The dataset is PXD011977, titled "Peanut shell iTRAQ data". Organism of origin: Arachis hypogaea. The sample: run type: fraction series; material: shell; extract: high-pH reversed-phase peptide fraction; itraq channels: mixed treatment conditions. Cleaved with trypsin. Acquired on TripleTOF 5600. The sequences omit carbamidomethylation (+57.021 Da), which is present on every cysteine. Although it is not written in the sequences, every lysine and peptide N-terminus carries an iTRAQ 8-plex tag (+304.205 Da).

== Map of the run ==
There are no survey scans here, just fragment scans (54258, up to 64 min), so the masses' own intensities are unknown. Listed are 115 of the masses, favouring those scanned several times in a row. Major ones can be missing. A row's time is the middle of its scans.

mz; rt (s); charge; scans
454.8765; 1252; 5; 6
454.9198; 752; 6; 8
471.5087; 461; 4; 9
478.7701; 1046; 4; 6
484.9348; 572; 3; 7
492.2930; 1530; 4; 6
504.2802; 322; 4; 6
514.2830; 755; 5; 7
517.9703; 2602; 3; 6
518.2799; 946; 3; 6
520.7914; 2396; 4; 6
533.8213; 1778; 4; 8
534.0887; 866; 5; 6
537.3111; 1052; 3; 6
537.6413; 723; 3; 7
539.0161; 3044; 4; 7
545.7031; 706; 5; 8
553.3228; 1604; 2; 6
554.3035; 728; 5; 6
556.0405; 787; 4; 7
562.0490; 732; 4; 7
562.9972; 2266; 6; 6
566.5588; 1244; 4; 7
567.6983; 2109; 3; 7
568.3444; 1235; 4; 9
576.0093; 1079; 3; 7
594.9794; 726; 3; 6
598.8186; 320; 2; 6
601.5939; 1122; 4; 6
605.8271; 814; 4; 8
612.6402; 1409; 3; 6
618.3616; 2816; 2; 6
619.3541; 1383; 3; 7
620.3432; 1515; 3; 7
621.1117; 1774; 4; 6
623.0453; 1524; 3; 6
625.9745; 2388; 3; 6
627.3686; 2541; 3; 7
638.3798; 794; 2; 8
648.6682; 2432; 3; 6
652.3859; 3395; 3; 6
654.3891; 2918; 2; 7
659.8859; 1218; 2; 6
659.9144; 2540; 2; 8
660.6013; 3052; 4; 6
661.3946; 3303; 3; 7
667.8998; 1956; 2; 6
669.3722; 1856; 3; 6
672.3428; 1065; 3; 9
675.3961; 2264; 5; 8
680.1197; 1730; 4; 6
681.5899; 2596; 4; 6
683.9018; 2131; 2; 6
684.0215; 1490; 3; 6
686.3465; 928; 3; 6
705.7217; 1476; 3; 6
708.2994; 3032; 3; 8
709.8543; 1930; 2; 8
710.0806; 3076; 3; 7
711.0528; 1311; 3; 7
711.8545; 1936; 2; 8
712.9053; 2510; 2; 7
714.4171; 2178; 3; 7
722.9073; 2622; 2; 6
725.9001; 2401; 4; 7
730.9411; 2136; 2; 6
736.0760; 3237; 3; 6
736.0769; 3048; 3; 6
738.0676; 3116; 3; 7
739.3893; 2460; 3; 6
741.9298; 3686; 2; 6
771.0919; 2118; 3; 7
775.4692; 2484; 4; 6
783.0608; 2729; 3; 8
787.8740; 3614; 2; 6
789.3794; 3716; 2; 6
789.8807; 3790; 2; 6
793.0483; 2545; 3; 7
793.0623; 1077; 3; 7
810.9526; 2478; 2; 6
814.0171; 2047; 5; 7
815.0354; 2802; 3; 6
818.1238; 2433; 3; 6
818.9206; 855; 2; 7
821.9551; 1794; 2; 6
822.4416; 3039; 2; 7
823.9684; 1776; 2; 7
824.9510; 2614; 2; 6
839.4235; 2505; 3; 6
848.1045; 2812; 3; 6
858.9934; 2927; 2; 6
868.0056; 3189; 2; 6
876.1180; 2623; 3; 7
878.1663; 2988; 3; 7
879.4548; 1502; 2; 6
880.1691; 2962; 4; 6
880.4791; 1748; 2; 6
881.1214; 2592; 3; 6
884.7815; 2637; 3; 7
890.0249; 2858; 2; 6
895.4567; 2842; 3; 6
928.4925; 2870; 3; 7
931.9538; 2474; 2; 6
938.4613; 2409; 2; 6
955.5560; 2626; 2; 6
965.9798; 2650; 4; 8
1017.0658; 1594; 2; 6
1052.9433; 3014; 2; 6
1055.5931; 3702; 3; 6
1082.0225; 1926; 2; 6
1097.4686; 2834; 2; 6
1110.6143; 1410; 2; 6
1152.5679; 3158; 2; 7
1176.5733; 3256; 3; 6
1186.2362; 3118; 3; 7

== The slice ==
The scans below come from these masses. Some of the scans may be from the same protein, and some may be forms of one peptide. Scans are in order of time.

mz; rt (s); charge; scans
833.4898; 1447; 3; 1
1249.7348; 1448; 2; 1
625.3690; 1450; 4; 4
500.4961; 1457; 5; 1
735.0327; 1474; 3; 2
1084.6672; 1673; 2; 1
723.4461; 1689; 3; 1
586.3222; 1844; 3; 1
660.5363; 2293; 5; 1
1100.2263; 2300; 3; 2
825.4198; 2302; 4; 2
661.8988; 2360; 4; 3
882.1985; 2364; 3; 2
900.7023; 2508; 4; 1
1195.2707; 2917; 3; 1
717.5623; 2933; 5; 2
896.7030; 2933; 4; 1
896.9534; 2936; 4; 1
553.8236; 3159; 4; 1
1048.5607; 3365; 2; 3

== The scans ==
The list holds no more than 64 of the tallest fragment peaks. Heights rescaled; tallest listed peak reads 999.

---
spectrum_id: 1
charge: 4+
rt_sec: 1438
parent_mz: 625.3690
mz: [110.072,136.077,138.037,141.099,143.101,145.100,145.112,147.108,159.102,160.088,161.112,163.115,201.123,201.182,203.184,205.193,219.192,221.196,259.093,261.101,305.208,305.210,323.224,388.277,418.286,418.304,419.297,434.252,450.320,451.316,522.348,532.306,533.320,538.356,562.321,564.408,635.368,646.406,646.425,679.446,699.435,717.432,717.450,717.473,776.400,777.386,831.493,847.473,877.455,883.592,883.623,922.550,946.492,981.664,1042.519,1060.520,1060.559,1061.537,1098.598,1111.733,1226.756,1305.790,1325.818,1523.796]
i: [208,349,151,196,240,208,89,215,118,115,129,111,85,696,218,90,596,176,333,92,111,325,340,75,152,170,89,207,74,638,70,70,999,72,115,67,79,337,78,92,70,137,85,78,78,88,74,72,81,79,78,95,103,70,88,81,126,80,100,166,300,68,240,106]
Peptide call: IDIANDNLVDEVKK (0.99)
Peak annotations:
  533.320 b2
  451.316 y1
  646.406 b3
  1226.756 y5
  1325.818 y6
  418.304 b1
  1111.733 y4
  1060.559 b7
  717.450 b4
  883.623 y2
  831.493 b5
  699.435 b4-H2O

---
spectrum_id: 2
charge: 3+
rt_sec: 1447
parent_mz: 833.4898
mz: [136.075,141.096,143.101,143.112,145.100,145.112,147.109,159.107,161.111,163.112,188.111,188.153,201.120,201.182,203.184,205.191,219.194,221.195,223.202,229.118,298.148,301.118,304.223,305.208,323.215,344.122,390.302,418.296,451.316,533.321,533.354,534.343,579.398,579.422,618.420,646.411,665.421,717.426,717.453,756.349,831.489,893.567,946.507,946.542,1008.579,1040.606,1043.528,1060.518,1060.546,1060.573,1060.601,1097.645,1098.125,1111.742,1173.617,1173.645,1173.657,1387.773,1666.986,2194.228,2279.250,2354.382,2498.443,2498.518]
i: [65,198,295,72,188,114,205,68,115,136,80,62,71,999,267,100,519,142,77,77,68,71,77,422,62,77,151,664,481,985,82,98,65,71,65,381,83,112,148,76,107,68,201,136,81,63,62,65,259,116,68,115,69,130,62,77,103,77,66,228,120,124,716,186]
Same neutral mass as scan 1, in a different charge state and at about the same time. The peaks in common include scan 1's b1, b2, b3, b4, b5, b7, y1 and y4.
Peptide call: IDIANDNLVDEVKK (0.99)
Peak annotations:
  533.321 b2
  418.296 b1
  451.316 y1
  646.411 b3
  1060.546 b7
  946.507 b6
  390.302 a1
  717.453 b4
  1111.742 y4
  831.489 b5
  344.122 int. NDN
  1173.645 b8
  618.420 a3
  1043.528 b7-NH3

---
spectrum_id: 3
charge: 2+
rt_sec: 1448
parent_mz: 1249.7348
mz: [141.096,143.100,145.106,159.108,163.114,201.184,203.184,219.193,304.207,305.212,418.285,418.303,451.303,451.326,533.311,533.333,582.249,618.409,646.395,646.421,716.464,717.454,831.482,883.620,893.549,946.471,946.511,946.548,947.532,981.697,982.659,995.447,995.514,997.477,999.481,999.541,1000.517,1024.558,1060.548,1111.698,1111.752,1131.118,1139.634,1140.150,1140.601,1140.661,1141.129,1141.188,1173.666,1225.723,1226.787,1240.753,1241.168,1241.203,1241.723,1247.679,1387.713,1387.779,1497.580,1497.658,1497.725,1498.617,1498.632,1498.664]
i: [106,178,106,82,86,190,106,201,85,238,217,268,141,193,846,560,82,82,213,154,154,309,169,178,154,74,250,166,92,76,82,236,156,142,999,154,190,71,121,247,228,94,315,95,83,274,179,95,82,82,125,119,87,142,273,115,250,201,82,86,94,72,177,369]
Same neutral mass as scan 2, at another charge and at about the same time. Shared peaks include scan 2's b1, b2, b3, b4, b5, b6, b7 and y1.
Peptide call: IDIANDNLVDEVKK (0.99)
Peak annotations:
  533.333 b2
  717.454 b4
  418.303 b1
  946.511 b6
  1387.713 b10
  305.212 whole tag
  646.395 b3
  451.326 y1
  883.620 y2
  831.482 b5
  1241.203 parent-NH3^2+
  1060.548 b7
  618.409 a3
  1024.558 b13^2+

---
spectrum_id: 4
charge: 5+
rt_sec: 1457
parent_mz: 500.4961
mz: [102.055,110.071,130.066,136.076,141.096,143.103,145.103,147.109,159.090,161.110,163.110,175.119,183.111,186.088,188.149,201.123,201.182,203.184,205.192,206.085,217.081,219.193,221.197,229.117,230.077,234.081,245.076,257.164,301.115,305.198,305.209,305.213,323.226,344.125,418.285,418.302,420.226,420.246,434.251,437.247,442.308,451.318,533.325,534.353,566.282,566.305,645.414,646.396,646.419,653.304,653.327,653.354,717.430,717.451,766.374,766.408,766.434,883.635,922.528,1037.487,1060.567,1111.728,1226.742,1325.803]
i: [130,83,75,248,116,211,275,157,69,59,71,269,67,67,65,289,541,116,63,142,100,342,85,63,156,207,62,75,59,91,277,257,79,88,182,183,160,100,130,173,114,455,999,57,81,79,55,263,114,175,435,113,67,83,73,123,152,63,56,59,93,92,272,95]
Same neutral mass as scan 1, in a different charge state and at about the same time. Recurring here: scan 1's b3, b4, b7, y1, y2, y4, y5 and y6.
Peptide call: IDIANDNLVDEVKK (0.99)
Peak annotations:
  533.325 b2
  451.318 y1
  1226.742 y5
  305.213 whole tag
  418.302 b1
  102.055 imm. E
  646.419 b3
  442.308 y2^2+
  1325.803 y6
  1060.567 b7
  1111.728 y4
  717.451 b4
  883.635 y2
  301.115 int. AND

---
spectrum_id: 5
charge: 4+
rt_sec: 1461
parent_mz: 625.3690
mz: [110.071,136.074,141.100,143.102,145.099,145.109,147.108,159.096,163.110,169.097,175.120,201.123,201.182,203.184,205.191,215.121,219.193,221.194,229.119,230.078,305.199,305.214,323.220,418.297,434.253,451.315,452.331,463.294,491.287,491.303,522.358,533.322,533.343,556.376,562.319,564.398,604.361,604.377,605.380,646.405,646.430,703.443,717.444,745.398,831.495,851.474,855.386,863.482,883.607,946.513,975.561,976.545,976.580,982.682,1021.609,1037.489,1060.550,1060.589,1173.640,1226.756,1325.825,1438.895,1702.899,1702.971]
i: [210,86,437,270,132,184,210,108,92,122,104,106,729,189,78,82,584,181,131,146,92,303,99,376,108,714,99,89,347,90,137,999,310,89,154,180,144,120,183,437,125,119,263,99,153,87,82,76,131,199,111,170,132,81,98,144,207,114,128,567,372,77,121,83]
Same precursor as scan 1 and at about the same time. Recurring here: that scan's b3, b4, b5, b7, y1, y2, y5 and y6.
Peptide call: IDIANDNLVDEVKK (0.99)
Peak annotations:
  533.322 b2
  451.315 y1
  1226.756 y5
  646.405 b3
  418.297 b1
  1325.825 y6
  305.214 whole tag
  717.444 b4
  1060.550 b7
  946.513 b6
  831.495 b5
  883.607 y2
  1173.640 b8
  556.376 y4^2+
  982.682 y3
  1438.895 y7

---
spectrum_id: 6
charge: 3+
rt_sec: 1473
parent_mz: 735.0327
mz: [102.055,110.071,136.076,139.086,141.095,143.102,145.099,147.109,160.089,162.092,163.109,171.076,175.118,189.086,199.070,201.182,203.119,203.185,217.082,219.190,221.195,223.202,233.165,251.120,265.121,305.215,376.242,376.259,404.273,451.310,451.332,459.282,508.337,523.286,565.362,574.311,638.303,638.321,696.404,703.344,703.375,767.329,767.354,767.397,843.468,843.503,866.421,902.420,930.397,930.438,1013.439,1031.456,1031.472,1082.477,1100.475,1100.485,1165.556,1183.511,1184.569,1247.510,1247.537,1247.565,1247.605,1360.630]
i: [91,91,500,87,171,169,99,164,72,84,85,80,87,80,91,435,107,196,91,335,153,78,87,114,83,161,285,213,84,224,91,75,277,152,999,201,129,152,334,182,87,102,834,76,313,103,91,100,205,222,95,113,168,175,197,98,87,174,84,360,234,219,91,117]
Peptide call: AM[+15.9949]DEYTSEIFMGGK (0.99)
Peak annotations:
  565.362 y3
  767.354 b4
  136.076 imm. Y
  696.404 y4
  843.468 y5
  508.337 y2
  1247.537 b8
  451.310 y1
  574.311 b3-CH4SO
  1031.472 b6
  305.215 whole tag
  523.286 b2
  638.321 b3
  1360.630 b9
  1100.485 b7-H2O
  1013.439 b6-H2O
  102.055 imm. E
  866.421 b5-CH4SO

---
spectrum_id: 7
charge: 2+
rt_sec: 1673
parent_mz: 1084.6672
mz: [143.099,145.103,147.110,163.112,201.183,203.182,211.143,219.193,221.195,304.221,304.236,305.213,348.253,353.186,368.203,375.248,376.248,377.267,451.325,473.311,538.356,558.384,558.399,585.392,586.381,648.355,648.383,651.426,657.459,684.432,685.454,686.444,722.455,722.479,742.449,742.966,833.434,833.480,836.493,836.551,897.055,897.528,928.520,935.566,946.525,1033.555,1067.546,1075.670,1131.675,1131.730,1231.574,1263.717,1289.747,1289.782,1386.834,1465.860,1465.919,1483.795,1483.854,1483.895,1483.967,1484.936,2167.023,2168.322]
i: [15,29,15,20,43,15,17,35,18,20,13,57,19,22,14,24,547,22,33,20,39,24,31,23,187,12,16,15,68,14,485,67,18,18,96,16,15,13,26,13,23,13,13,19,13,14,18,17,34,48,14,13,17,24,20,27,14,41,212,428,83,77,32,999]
Peptide call: APLVPPGTPVVNALSK (0.99)
Peak annotations:
  376.248 b1
  685.454 b4
  1483.895 y12
  586.381 b3
  742.449 y12^2+
  305.213 whole tag
  1131.730 y8
  538.356 y2
  451.325 y1
  558.399 a3
  1465.860 y12-H2O
  1289.782 y10
  897.055 y15^2+
  353.186 int. PPGT
  473.311 b2
  1386.834 y11
  348.253 a1
  935.566 y6
  722.479 y4
  1075.670 parent-H2O^2+
  651.426 y3

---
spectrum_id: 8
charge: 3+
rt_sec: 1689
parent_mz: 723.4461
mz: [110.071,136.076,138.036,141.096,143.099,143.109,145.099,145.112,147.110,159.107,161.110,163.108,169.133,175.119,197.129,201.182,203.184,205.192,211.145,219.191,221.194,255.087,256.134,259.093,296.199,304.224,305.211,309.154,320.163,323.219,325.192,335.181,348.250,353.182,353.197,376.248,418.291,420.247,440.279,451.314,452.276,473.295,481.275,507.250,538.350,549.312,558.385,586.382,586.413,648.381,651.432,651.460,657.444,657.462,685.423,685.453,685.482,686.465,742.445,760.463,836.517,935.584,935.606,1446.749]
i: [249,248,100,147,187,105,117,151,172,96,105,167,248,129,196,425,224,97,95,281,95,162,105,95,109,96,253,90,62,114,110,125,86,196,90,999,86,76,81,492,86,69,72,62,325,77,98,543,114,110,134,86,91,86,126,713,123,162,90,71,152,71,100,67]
The same neutral mass as scan 7, at another charge and at about the same time. Shared peaks include scan 7's b1, b3, b4, y1, y2, y3, y6 and y12^2+.
Peptide call: APLVPPGTPVVNALSK (0.99)
Peak annotations:
  376.248 b1
  685.453 b4
  586.382 b3
  451.314 y1
  538.350 y2
  305.211 whole tag
  353.182 int. PPGT
  836.517 y5
  651.432 y3
  558.385 a3
  742.445 y12^2+
  348.250 a1
  657.462 a4
  481.275 int. PVVNA
  935.584 y6
  473.295 b2

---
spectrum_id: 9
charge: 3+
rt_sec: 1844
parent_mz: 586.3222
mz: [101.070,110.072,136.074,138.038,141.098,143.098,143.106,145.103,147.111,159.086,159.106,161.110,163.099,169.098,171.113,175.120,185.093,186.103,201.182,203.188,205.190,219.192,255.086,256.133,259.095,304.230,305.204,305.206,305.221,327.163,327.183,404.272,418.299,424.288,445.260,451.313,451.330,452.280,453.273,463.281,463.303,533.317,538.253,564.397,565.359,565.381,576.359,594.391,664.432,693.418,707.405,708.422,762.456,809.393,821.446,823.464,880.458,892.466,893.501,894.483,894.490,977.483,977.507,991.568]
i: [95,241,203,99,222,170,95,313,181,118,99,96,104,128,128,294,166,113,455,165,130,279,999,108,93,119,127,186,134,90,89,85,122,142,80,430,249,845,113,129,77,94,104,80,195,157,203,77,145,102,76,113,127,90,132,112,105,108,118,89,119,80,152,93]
Peptide call: FIQSPAGTLTFDR (0.99)
Peak annotations:
  452.280 b1
  175.120 y1
  565.359 b2
  977.507 y9
  424.288 a1
  762.456 b4-H2O
  880.458 y8
  538.253 y4
  693.418 b3
  101.070 imm. Q

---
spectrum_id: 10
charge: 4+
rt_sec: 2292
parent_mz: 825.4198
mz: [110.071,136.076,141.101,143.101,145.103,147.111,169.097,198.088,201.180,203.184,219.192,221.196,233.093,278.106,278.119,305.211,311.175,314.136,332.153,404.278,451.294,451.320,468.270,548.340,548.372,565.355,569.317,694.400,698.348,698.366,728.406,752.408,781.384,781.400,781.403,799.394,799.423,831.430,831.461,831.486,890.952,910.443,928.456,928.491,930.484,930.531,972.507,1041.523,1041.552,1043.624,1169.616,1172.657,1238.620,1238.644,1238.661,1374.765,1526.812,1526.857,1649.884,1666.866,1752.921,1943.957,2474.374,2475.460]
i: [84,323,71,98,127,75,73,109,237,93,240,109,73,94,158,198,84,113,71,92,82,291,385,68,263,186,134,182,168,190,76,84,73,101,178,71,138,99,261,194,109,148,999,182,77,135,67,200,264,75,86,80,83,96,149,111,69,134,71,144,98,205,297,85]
Peptide call: YTETEIQSVYNYETTELVHENK (0.99)
Peak annotations:
  928.456 b5
  468.270 b1
  136.076 imm. Y
  451.320 y1
  1041.552 b6
  831.461 y4
  1943.957 y13
  305.211 whole tag
  698.366 b3
  565.355 y2
  694.400 y3
  781.403 b4-H2O
  910.443 b5-H2O
  1666.866 y11
  799.423 b4
  930.531 y5
  569.317 b2
  1374.765 y9
  890.952 y12^2+
  1169.616 b7
  110.071 imm. H
  752.408 y10^2+
  1238.620 b8-H2O
  1172.657 y7
  1043.624 y6
  548.340 y2-NH3

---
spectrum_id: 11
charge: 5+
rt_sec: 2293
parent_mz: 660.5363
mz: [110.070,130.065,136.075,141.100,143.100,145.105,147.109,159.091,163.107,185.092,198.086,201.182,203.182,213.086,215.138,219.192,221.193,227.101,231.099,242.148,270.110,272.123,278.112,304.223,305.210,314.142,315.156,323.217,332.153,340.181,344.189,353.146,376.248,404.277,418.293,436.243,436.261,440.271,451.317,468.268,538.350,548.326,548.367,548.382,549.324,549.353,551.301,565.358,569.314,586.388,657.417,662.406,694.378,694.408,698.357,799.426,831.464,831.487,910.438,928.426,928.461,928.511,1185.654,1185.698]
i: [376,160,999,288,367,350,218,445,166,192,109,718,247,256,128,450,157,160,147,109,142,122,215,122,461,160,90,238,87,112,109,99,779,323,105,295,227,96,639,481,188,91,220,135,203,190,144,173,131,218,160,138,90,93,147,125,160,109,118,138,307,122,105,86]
The same neutral mass as scan 10, at another charge and at about the same time. The peaks in common include scan 10's b2, b3, b4, b5, y1, y2, y3 and y4.
Peptide call: YTETEIQSVYNYETTELVHENK (0.90)
Peak annotations:
  136.075 imm. Y
  451.317 y1
  468.268 b1
  305.210 whole tag
  110.070 imm. H
  928.461 b5
  565.358 y2
  831.464 y4
  698.357 b3
  569.314 b2
  799.426 b4
  910.438 b5-H2O
  694.408 y3
  548.326 y2-NH3

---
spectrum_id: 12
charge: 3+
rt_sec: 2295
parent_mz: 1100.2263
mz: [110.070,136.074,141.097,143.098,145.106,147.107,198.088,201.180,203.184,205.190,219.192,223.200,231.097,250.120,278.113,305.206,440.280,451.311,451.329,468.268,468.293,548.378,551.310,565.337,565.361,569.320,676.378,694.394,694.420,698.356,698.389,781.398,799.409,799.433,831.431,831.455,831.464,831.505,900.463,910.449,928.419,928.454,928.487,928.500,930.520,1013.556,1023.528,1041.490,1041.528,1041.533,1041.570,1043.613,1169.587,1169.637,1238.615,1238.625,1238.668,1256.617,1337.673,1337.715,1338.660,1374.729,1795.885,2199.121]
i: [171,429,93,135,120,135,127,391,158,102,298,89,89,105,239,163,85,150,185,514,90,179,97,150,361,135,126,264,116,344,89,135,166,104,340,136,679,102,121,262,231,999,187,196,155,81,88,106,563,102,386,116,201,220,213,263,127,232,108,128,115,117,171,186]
The same neutral mass as scan 10, at another charge and at about the same time. The peaks in common include that scan's b5, b6, y1, y2, y3, y4, y5 and y6.
Peptide call: YTETEIQSVYNYETTELVHENK (0.99)
Peak annotations:
  928.454 b5
  831.464 y4
  468.268 b1
  136.074 imm. Y
  565.361 y2
  698.356 b3
  694.394 y3
  1238.625 b8-H2O
  910.449 b5-H2O
  278.113 int. YN
  1256.617 b8
  1169.587 b7
  110.070 imm. H
  1795.885 b12
  799.409 b4
  930.520 y5
  451.311 y1
  781.398 b4-H2O
  569.320 b2
  676.378 y3-H2O
  1374.729 y9
  1043.613 y6
  1338.660 b9-NH3
  1337.673 b9-H2O
  1041.533 b6
  551.310 b2-H2O
  231.097 int. TE
  1023.528 b6-H2O
  440.280 a1

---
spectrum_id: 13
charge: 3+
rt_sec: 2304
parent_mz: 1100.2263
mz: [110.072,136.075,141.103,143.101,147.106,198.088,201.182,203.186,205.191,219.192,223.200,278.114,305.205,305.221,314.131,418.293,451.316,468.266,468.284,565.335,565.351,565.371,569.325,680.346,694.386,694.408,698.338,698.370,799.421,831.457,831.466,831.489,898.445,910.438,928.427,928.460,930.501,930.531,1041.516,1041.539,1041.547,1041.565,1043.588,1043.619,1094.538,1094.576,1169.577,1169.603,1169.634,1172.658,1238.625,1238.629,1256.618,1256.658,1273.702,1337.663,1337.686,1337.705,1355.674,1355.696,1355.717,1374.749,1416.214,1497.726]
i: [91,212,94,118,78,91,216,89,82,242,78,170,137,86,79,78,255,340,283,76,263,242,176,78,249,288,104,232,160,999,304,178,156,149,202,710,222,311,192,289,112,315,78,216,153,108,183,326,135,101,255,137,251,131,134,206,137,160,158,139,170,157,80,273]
The same precursor as scan 12 and at about the same time. Shared peaks include that scan's b8, y1, y2, y3, y4, y5, y6 and y9.
Peptide call: YTETEIQSVYNYETTELVHENK (0.99)
Peak annotations:
  928.460 b5
  1169.603 b7
  930.531 y5
  831.466 y4
  1041.539 b6
  694.408 y3
  468.284 b1
  565.351 y2
  451.316 y1
  1238.625 b8-H2O
  1256.618 b8
  698.370 b3
  1043.619 y6
  136.075 imm. Y
  569.325 b2
  278.114 int. YN
  799.421 b4
  1374.749 y9
  1094.538 parent-NH3^3+
  910.438 b5-H2O
  1355.696 b9
  1337.686 b9-H2O
  1273.702 y8
  1256.658 y8-NH3
  1172.658 y7
  110.072 imm. H
  1416.214 y21^2+
  680.346 b3-H2O

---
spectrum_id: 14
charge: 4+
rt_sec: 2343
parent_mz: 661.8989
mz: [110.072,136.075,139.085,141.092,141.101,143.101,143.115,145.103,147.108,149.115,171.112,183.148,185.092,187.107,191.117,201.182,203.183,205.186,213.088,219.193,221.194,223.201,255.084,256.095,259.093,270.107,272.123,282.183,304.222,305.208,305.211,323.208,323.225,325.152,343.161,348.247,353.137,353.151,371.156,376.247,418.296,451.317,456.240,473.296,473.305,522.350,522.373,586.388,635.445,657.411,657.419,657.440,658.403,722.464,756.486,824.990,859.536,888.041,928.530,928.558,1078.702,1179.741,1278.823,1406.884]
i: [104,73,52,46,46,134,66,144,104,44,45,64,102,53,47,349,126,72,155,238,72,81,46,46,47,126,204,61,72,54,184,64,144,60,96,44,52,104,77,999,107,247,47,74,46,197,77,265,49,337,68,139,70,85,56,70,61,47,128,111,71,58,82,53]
Peptide call: KLLDTVQQNLFDVAK (0.98)
Peak annotations:
  657.411 parent-H2O^4+
  451.317 y1
  522.350 y2
  305.211 whole tag
  1278.823 b6
  1078.702 b4
  824.990 b9^2+
  1179.741 b5
  1406.884 b7

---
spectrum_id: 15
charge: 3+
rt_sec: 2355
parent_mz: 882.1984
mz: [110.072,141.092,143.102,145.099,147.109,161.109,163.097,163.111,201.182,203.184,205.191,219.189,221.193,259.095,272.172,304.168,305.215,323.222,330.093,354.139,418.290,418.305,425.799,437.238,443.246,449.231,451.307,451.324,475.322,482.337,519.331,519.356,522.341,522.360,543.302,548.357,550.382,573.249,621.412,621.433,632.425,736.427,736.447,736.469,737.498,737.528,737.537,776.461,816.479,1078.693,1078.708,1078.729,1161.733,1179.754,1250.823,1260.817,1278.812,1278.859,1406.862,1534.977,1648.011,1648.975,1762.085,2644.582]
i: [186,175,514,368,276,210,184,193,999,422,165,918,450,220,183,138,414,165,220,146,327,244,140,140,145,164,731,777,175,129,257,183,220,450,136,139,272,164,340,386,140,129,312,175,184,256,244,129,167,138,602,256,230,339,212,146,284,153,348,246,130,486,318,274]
Same neutral mass as scan 14, in a different charge state and at about the same time. Shared peaks include scan 14's b4, b5, b6, b7, y1 and y2.
Peptide call: KLLDTVQQNLFDVAK (0.99)
Peak annotations:
  451.324 y1
  1078.708 b4
  1648.975 b9
  522.360 y2
  621.433 y3
  1406.862 b7
  1179.754 b5
  1762.085 b10
  736.447 y4
  1278.812 b6
  2644.582 parent
  1161.733 b5-H2O
  1250.823 a6
  737.498 b1
  816.479 b9-NH3^2+
  1260.817 b6-H2O
  443.246 int. LLDT
  425.799 b2^2+
  482.337 b3^2+

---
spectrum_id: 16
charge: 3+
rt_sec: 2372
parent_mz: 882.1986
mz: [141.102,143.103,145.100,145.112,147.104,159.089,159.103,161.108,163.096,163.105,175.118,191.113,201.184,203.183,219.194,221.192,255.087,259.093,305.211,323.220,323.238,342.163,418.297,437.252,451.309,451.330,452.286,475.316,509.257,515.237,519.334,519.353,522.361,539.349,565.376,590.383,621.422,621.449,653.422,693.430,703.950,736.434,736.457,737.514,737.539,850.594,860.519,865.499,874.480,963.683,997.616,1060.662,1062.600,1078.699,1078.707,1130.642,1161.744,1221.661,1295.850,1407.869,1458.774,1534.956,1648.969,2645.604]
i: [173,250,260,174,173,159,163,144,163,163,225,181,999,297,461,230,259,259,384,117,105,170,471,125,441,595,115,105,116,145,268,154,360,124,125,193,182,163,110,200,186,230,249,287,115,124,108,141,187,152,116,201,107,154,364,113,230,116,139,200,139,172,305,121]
The same precursor as scan 15 and at about the same time. The peaks in common include that scan's b1, b4, b9, y2, y3 and y4.
Peptide call: KLLDTVQQNLFDVAK (0.99)
Peak annotations:
  305.211 whole tag
  1078.707 b4
  522.361 y2
  1648.969 b9
  737.514 b1
  736.457 y4
  1161.744 b5-H2O
  590.383 b5^2+
  703.950 b7^2+
  621.422 y3
  1534.956 b8
  963.683 b3
  865.499 y5-H2O
  850.594 b2
  1221.661 y8-NH3

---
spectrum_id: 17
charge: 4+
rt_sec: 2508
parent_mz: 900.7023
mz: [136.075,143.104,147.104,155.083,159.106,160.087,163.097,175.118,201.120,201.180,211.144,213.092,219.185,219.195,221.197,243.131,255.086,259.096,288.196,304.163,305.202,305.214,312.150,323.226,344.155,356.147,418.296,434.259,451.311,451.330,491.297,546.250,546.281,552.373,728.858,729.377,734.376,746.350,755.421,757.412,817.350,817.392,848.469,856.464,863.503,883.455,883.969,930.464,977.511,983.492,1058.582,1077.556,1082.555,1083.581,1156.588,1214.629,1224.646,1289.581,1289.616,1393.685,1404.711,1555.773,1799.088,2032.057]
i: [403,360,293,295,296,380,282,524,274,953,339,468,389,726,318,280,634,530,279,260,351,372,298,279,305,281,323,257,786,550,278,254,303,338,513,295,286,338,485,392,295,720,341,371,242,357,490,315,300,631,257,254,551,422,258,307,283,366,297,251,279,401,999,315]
Peptide call: QLRPYM[+15.9949]ESMVPLPGIYDPDFIAANQEER (0.55); QLRPYMESM[+15.9949]VPLPGIYDPDFIAANQEER (0.30)
Peak annotations, assuming the first:
  817.392 y7
  175.118 y1
  728.858 b9^2+
  136.075 imm. Y
  1555.773 b10
  305.214 whole tag
  883.455 b12^2+
  746.350 y6
  930.464 y8
  1289.616 y11
  304.163 y2

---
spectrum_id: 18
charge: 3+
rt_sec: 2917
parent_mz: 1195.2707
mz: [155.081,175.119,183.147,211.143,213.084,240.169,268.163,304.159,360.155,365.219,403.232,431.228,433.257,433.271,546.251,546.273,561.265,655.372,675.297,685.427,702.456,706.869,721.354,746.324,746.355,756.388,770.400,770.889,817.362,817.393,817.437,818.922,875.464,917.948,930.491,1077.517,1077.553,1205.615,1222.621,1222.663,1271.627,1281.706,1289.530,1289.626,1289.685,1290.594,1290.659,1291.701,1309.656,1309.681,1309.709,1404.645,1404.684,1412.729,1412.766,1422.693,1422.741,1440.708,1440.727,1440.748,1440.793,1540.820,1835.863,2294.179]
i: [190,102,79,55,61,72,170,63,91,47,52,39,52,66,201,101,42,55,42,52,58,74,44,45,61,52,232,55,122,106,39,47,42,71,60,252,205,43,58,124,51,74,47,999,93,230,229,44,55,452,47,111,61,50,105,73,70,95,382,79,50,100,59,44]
Peptide call: QLRPYMESMVPLPGIYDPDFIAANQEER (0.99)
Peak annotations:
  1289.626 y11
  1309.681 b8
  1440.727 b9
  1077.517 y9
  770.400 b10^2+
  155.081 int. PG
  1222.663 b7
  1404.645 y12
  817.393 y7
  175.119 y1
  360.155 int. PDF
  183.147 int. PL-CO
  917.948 y16^2+
  1422.741 b9-H2O
  433.271 b1
  304.159 y2
  746.355 y6
  702.456 b3
  211.143 int. PL
  403.232 int. FIAA
  685.427 b3-NH3
  1271.627 y11-H2O
  1412.729 a9
  365.219 int. PLPG
  818.922 b11^2+
  1291.701 b8-H2O
  1205.615 b7-NH3
  561.265 y4
  875.464 b12^2+
  675.297 y5
  431.228 int. PGIY

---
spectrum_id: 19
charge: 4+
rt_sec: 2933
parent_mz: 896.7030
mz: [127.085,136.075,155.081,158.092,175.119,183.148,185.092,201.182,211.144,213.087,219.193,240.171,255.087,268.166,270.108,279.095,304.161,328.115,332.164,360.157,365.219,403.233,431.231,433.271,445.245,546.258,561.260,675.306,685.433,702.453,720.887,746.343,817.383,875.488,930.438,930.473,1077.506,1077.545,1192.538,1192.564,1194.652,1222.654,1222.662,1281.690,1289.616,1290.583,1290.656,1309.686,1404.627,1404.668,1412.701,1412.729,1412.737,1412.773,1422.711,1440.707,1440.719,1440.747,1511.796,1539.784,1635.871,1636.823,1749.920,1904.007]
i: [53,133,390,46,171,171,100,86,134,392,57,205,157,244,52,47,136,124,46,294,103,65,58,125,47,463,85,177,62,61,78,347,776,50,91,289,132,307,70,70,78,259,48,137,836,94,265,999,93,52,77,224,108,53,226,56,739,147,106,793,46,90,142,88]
The same neutral mass as scan 18, in a different charge state and at about the same time. The peaks in common include that scan's y1, y2, y4, y5, y6, y7, y11 and y12.
Peptide call: QLRPYMESMVPLPGIYDPDFIAANQEER (0.99)
Peak annotations:
  1309.686 b8
  1289.616 y11
  1539.784 b10
  817.383 y7
  1440.719 b9
  546.258 int. PGIYD
  213.087 int. DP
  155.081 int. PG
  746.343 y6
  1077.545 y9
  360.157 int. PDF
  930.473 y8
  1222.654 b7
  268.166 int. LPG
  1422.711 b9-H2O
  1412.729 a9
  675.306 y5
  183.148 int. PL-CO
  175.119 y1
  1749.920 b12
  1281.690 a8
  304.161 y2
  211.144 int. PL
  136.075 imm. Y
  433.271 b1
  328.115 int. DPD
  1511.796 a10
  365.219 int. PLPG
  185.092 int. DP-CO
  1404.627 y12
  1636.823 b11
  1904.007 b14
  561.260 y4
  1194.652 a7
  1192.564 y10
  403.233 int. FIAA
  685.433 b3-NH3
  702.453 b3
  431.231 int. PGIY
  127.085 int. PG-CO
  875.488 b12^2+
  158.092 y1-NH3

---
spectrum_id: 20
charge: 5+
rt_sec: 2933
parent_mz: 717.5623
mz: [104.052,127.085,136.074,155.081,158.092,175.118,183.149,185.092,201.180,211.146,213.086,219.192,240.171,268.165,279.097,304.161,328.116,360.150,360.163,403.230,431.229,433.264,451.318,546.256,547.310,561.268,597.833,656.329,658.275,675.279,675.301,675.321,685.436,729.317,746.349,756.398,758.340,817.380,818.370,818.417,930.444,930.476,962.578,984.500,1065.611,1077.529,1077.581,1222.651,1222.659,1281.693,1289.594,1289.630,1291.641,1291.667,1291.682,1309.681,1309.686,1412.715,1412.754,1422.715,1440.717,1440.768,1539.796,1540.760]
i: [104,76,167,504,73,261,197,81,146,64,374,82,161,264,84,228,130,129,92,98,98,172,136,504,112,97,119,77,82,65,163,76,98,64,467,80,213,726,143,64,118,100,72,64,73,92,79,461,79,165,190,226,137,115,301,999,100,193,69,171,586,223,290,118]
The same neutral mass as scan 19, at another charge and at about the same time. Shared peaks include that scan's y2, y4, y5, y6, y7, y8, y9 and y11.
Peptide call: QLRPYMESMVPLPGIYDPDFIAANQEER (0.99)
Peak annotations:
  817.380 y7
  1440.717 b9
  155.081 int. PG
  546.256 int. PGIYD
  746.349 y6
  213.086 int. DP
  1291.682 b8-H2O
  1539.796 b10
  268.165 int. LPG
  175.118 y1
  304.161 y2
  183.149 int. PL-CO
  1289.594 y11
  433.264 b1
  1422.715 b9-H2O
  136.074 imm. Y
  1281.693 a8
  675.301 y5
  328.116 int. DPD
  547.310 b6^2+
  104.052 imm. M
  930.476 y8
  1309.686 b8
  685.436 b3-NH3
  431.229 int. PGIY
  561.268 y4
  1077.529 y9
  279.097 int. YD
  658.275 y5-NH3
  185.092 int. DP-CO
  1222.659 b7
  127.085 int. PG-CO
  158.092 y1-NH3
  962.578 b5
  211.146 int. PL
  729.317 y6-NH3

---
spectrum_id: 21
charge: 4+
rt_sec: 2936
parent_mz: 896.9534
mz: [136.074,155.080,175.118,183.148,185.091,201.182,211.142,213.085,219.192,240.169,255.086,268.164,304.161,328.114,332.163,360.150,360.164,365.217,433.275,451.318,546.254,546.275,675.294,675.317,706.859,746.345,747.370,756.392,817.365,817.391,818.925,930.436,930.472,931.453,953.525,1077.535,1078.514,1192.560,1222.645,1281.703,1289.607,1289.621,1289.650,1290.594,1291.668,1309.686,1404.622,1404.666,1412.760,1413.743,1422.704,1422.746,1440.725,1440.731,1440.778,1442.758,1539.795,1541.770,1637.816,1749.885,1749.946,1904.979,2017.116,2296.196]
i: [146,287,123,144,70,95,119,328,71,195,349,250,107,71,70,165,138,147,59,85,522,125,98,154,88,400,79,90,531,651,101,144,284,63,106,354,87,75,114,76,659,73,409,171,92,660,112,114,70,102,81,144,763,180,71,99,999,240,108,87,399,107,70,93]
Peptide call: QLRPYMESMVPLPGIYDPDFIAANQEER at M+1 (0.99)
Peak annotations:
  1539.795 b10
  1309.686 b8
  1289.607 y11
  817.391 y7
  546.254 int. PGIYD
  746.345 y6
  1749.946 b12
  1077.535 y9
  213.085 int. DP
  155.080 int. PG
  930.472 y8
  268.164 int. LPG
  1440.731 b9
  365.217 int. PLPG
  136.074 imm. Y
  175.118 y1
  1222.645 b7
  1404.622 y12
  304.161 y2
  818.925 b11^2+
  675.294 y5
  1291.668 b8-H2O
  1422.704 b9-H2O
  1192.560 y10
  328.114 int. DPD
  185.091 int. DP-CO
  2017.116 b15
  433.275 b1

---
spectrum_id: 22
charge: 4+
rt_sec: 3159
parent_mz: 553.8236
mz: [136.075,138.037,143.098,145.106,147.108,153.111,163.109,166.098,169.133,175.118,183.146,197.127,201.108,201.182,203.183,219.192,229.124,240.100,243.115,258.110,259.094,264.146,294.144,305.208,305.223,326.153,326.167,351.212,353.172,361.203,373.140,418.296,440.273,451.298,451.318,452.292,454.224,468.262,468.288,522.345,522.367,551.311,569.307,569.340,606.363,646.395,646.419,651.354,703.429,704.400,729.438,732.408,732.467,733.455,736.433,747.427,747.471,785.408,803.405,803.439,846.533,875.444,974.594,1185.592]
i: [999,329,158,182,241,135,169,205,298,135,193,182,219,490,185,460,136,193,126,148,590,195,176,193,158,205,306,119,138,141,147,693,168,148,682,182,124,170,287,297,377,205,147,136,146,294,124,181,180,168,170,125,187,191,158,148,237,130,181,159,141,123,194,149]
Compared with scan 14, the neutral mass is about 432.30 Da lighter. Shared peaks include scan 14's y1 and y2. Moved by the same mass: that scan's b6 to 846.533 (b5 here), b7 to 974.594 (b6 here).
Peptide call: LLDTVQQNLFDVAK (0.90)
Peak annotations:
  418.296 b1
  451.318 y1
  522.345 y2
  747.471 b4
  974.594 b6
  729.438 b4-H2O
  846.533 b5
  646.419 b3

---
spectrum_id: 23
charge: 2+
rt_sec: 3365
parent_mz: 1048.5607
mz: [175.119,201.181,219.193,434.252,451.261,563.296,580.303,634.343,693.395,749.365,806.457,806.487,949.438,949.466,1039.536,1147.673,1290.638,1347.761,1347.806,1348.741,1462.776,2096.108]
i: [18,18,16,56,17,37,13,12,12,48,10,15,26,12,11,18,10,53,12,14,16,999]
Peptide call: EEADAEVLEILELYR (0.99)
Peak annotations:
  2096.108 parent
  434.252 b1
  1347.761 y11
  749.365 b4
  563.296 b2
  949.438 b6
  175.119 y1
  1147.673 y9
  451.261 y3
  1462.776 y12
  806.487 y6
  580.303 y4
  693.395 y5
  634.343 b3
  1039.536 parent-H2O^2+
  1290.638 b9

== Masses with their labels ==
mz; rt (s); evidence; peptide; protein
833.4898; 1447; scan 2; IDIANDNLVDEVKK; proline--tRNA ligase (A0A444YJ19)
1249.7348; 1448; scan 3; IDIANDNLVDEVKK; proline--tRNA ligase (A0A444YJ19)
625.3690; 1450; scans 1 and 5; IDIANDNLVDEVKK; proline--tRNA ligase (A0A444YJ19)
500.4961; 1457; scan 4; IDIANDNLVDEVKK; proline--tRNA ligase (A0A444YJ19)
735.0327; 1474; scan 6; AM[+15.9949]DEYTSEIFMGGK; inositol-3-phosphate synthase (A0A444ZX63)
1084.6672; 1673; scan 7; APLVPPGTPVVNALSK; inositol-3-phosphate synthase (A0A444ZX63)
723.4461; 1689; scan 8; APLVPPGTPVVNALSK; inositol-3-phosphate synthase (A0A444ZX63)
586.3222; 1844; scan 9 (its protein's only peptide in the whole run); FIQSPAGTLTFDR; Purple acid phosphatase (A0A445DPC3) (rests on one peptide)
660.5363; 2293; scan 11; YTETEIQSVYNYETTELVHENK; inositol-3-phosphate synthase (A0A444ZX63)
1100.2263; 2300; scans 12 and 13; YTETEIQSVYNYETTELVHENK; inositol-3-phosphate synthase (A0A444ZX63)
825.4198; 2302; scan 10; YTETEIQSVYNYETTELVHENK; inositol-3-phosphate synthase (A0A444ZX63)
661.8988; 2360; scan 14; KLLDTVQQNLFDVAK; proline--tRNA ligase (A0A444YJ19)
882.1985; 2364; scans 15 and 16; KLLDTVQQNLFDVAK; proline--tRNA ligase (A0A444YJ19)
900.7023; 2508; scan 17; QLRPYM[+15.9949]ESMVPLPGIYDPDFIAANQEER (site uncertain); inositol-3-phosphate synthase (A0A444ZX63)
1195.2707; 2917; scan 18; QLRPYMESMVPLPGIYDPDFIAANQEER; inositol-3-phosphate synthase (A0A444ZX63)
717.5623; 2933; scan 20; QLRPYMESMVPLPGIYDPDFIAANQEER; inositol-3-phosphate synthase (A0A444ZX63)
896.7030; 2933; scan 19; QLRPYMESMVPLPGIYDPDFIAANQEER; inositol-3-phosphate synthase (A0A444ZX63)
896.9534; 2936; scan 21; QLRPYMESMVPLPGIYDPDFIAANQEER at M+1; inositol-3-phosphate synthase (A0A444ZX63)
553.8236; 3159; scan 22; LLDTVQQNLFDVAK; proline--tRNA ligase (A0A444YJ19)
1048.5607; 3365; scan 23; EEADAEVLEILELYR; proline--tRNA ligase (A0A444YJ19)

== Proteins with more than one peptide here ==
- Scans 1, 2, 3, 4, 5, 14, 15, 16, 22 and 23: 4 peptides of proline--tRNA ligase (Ahy_B06g080798, A0A444YJ19). These scans cover residues 193-207 and 417-444 of its 530 residues.
- Scans 6, 7, 8, 10, 11, 12, 13, 17, 18, 19, 20 and 21: 4 peptides of inositol-3-phosphate synthase (Ahy_A03g011898, A0A444ZX63). These scans cover residues 15-36, 166-193, 398-411 and 469-484 of its 510 residues.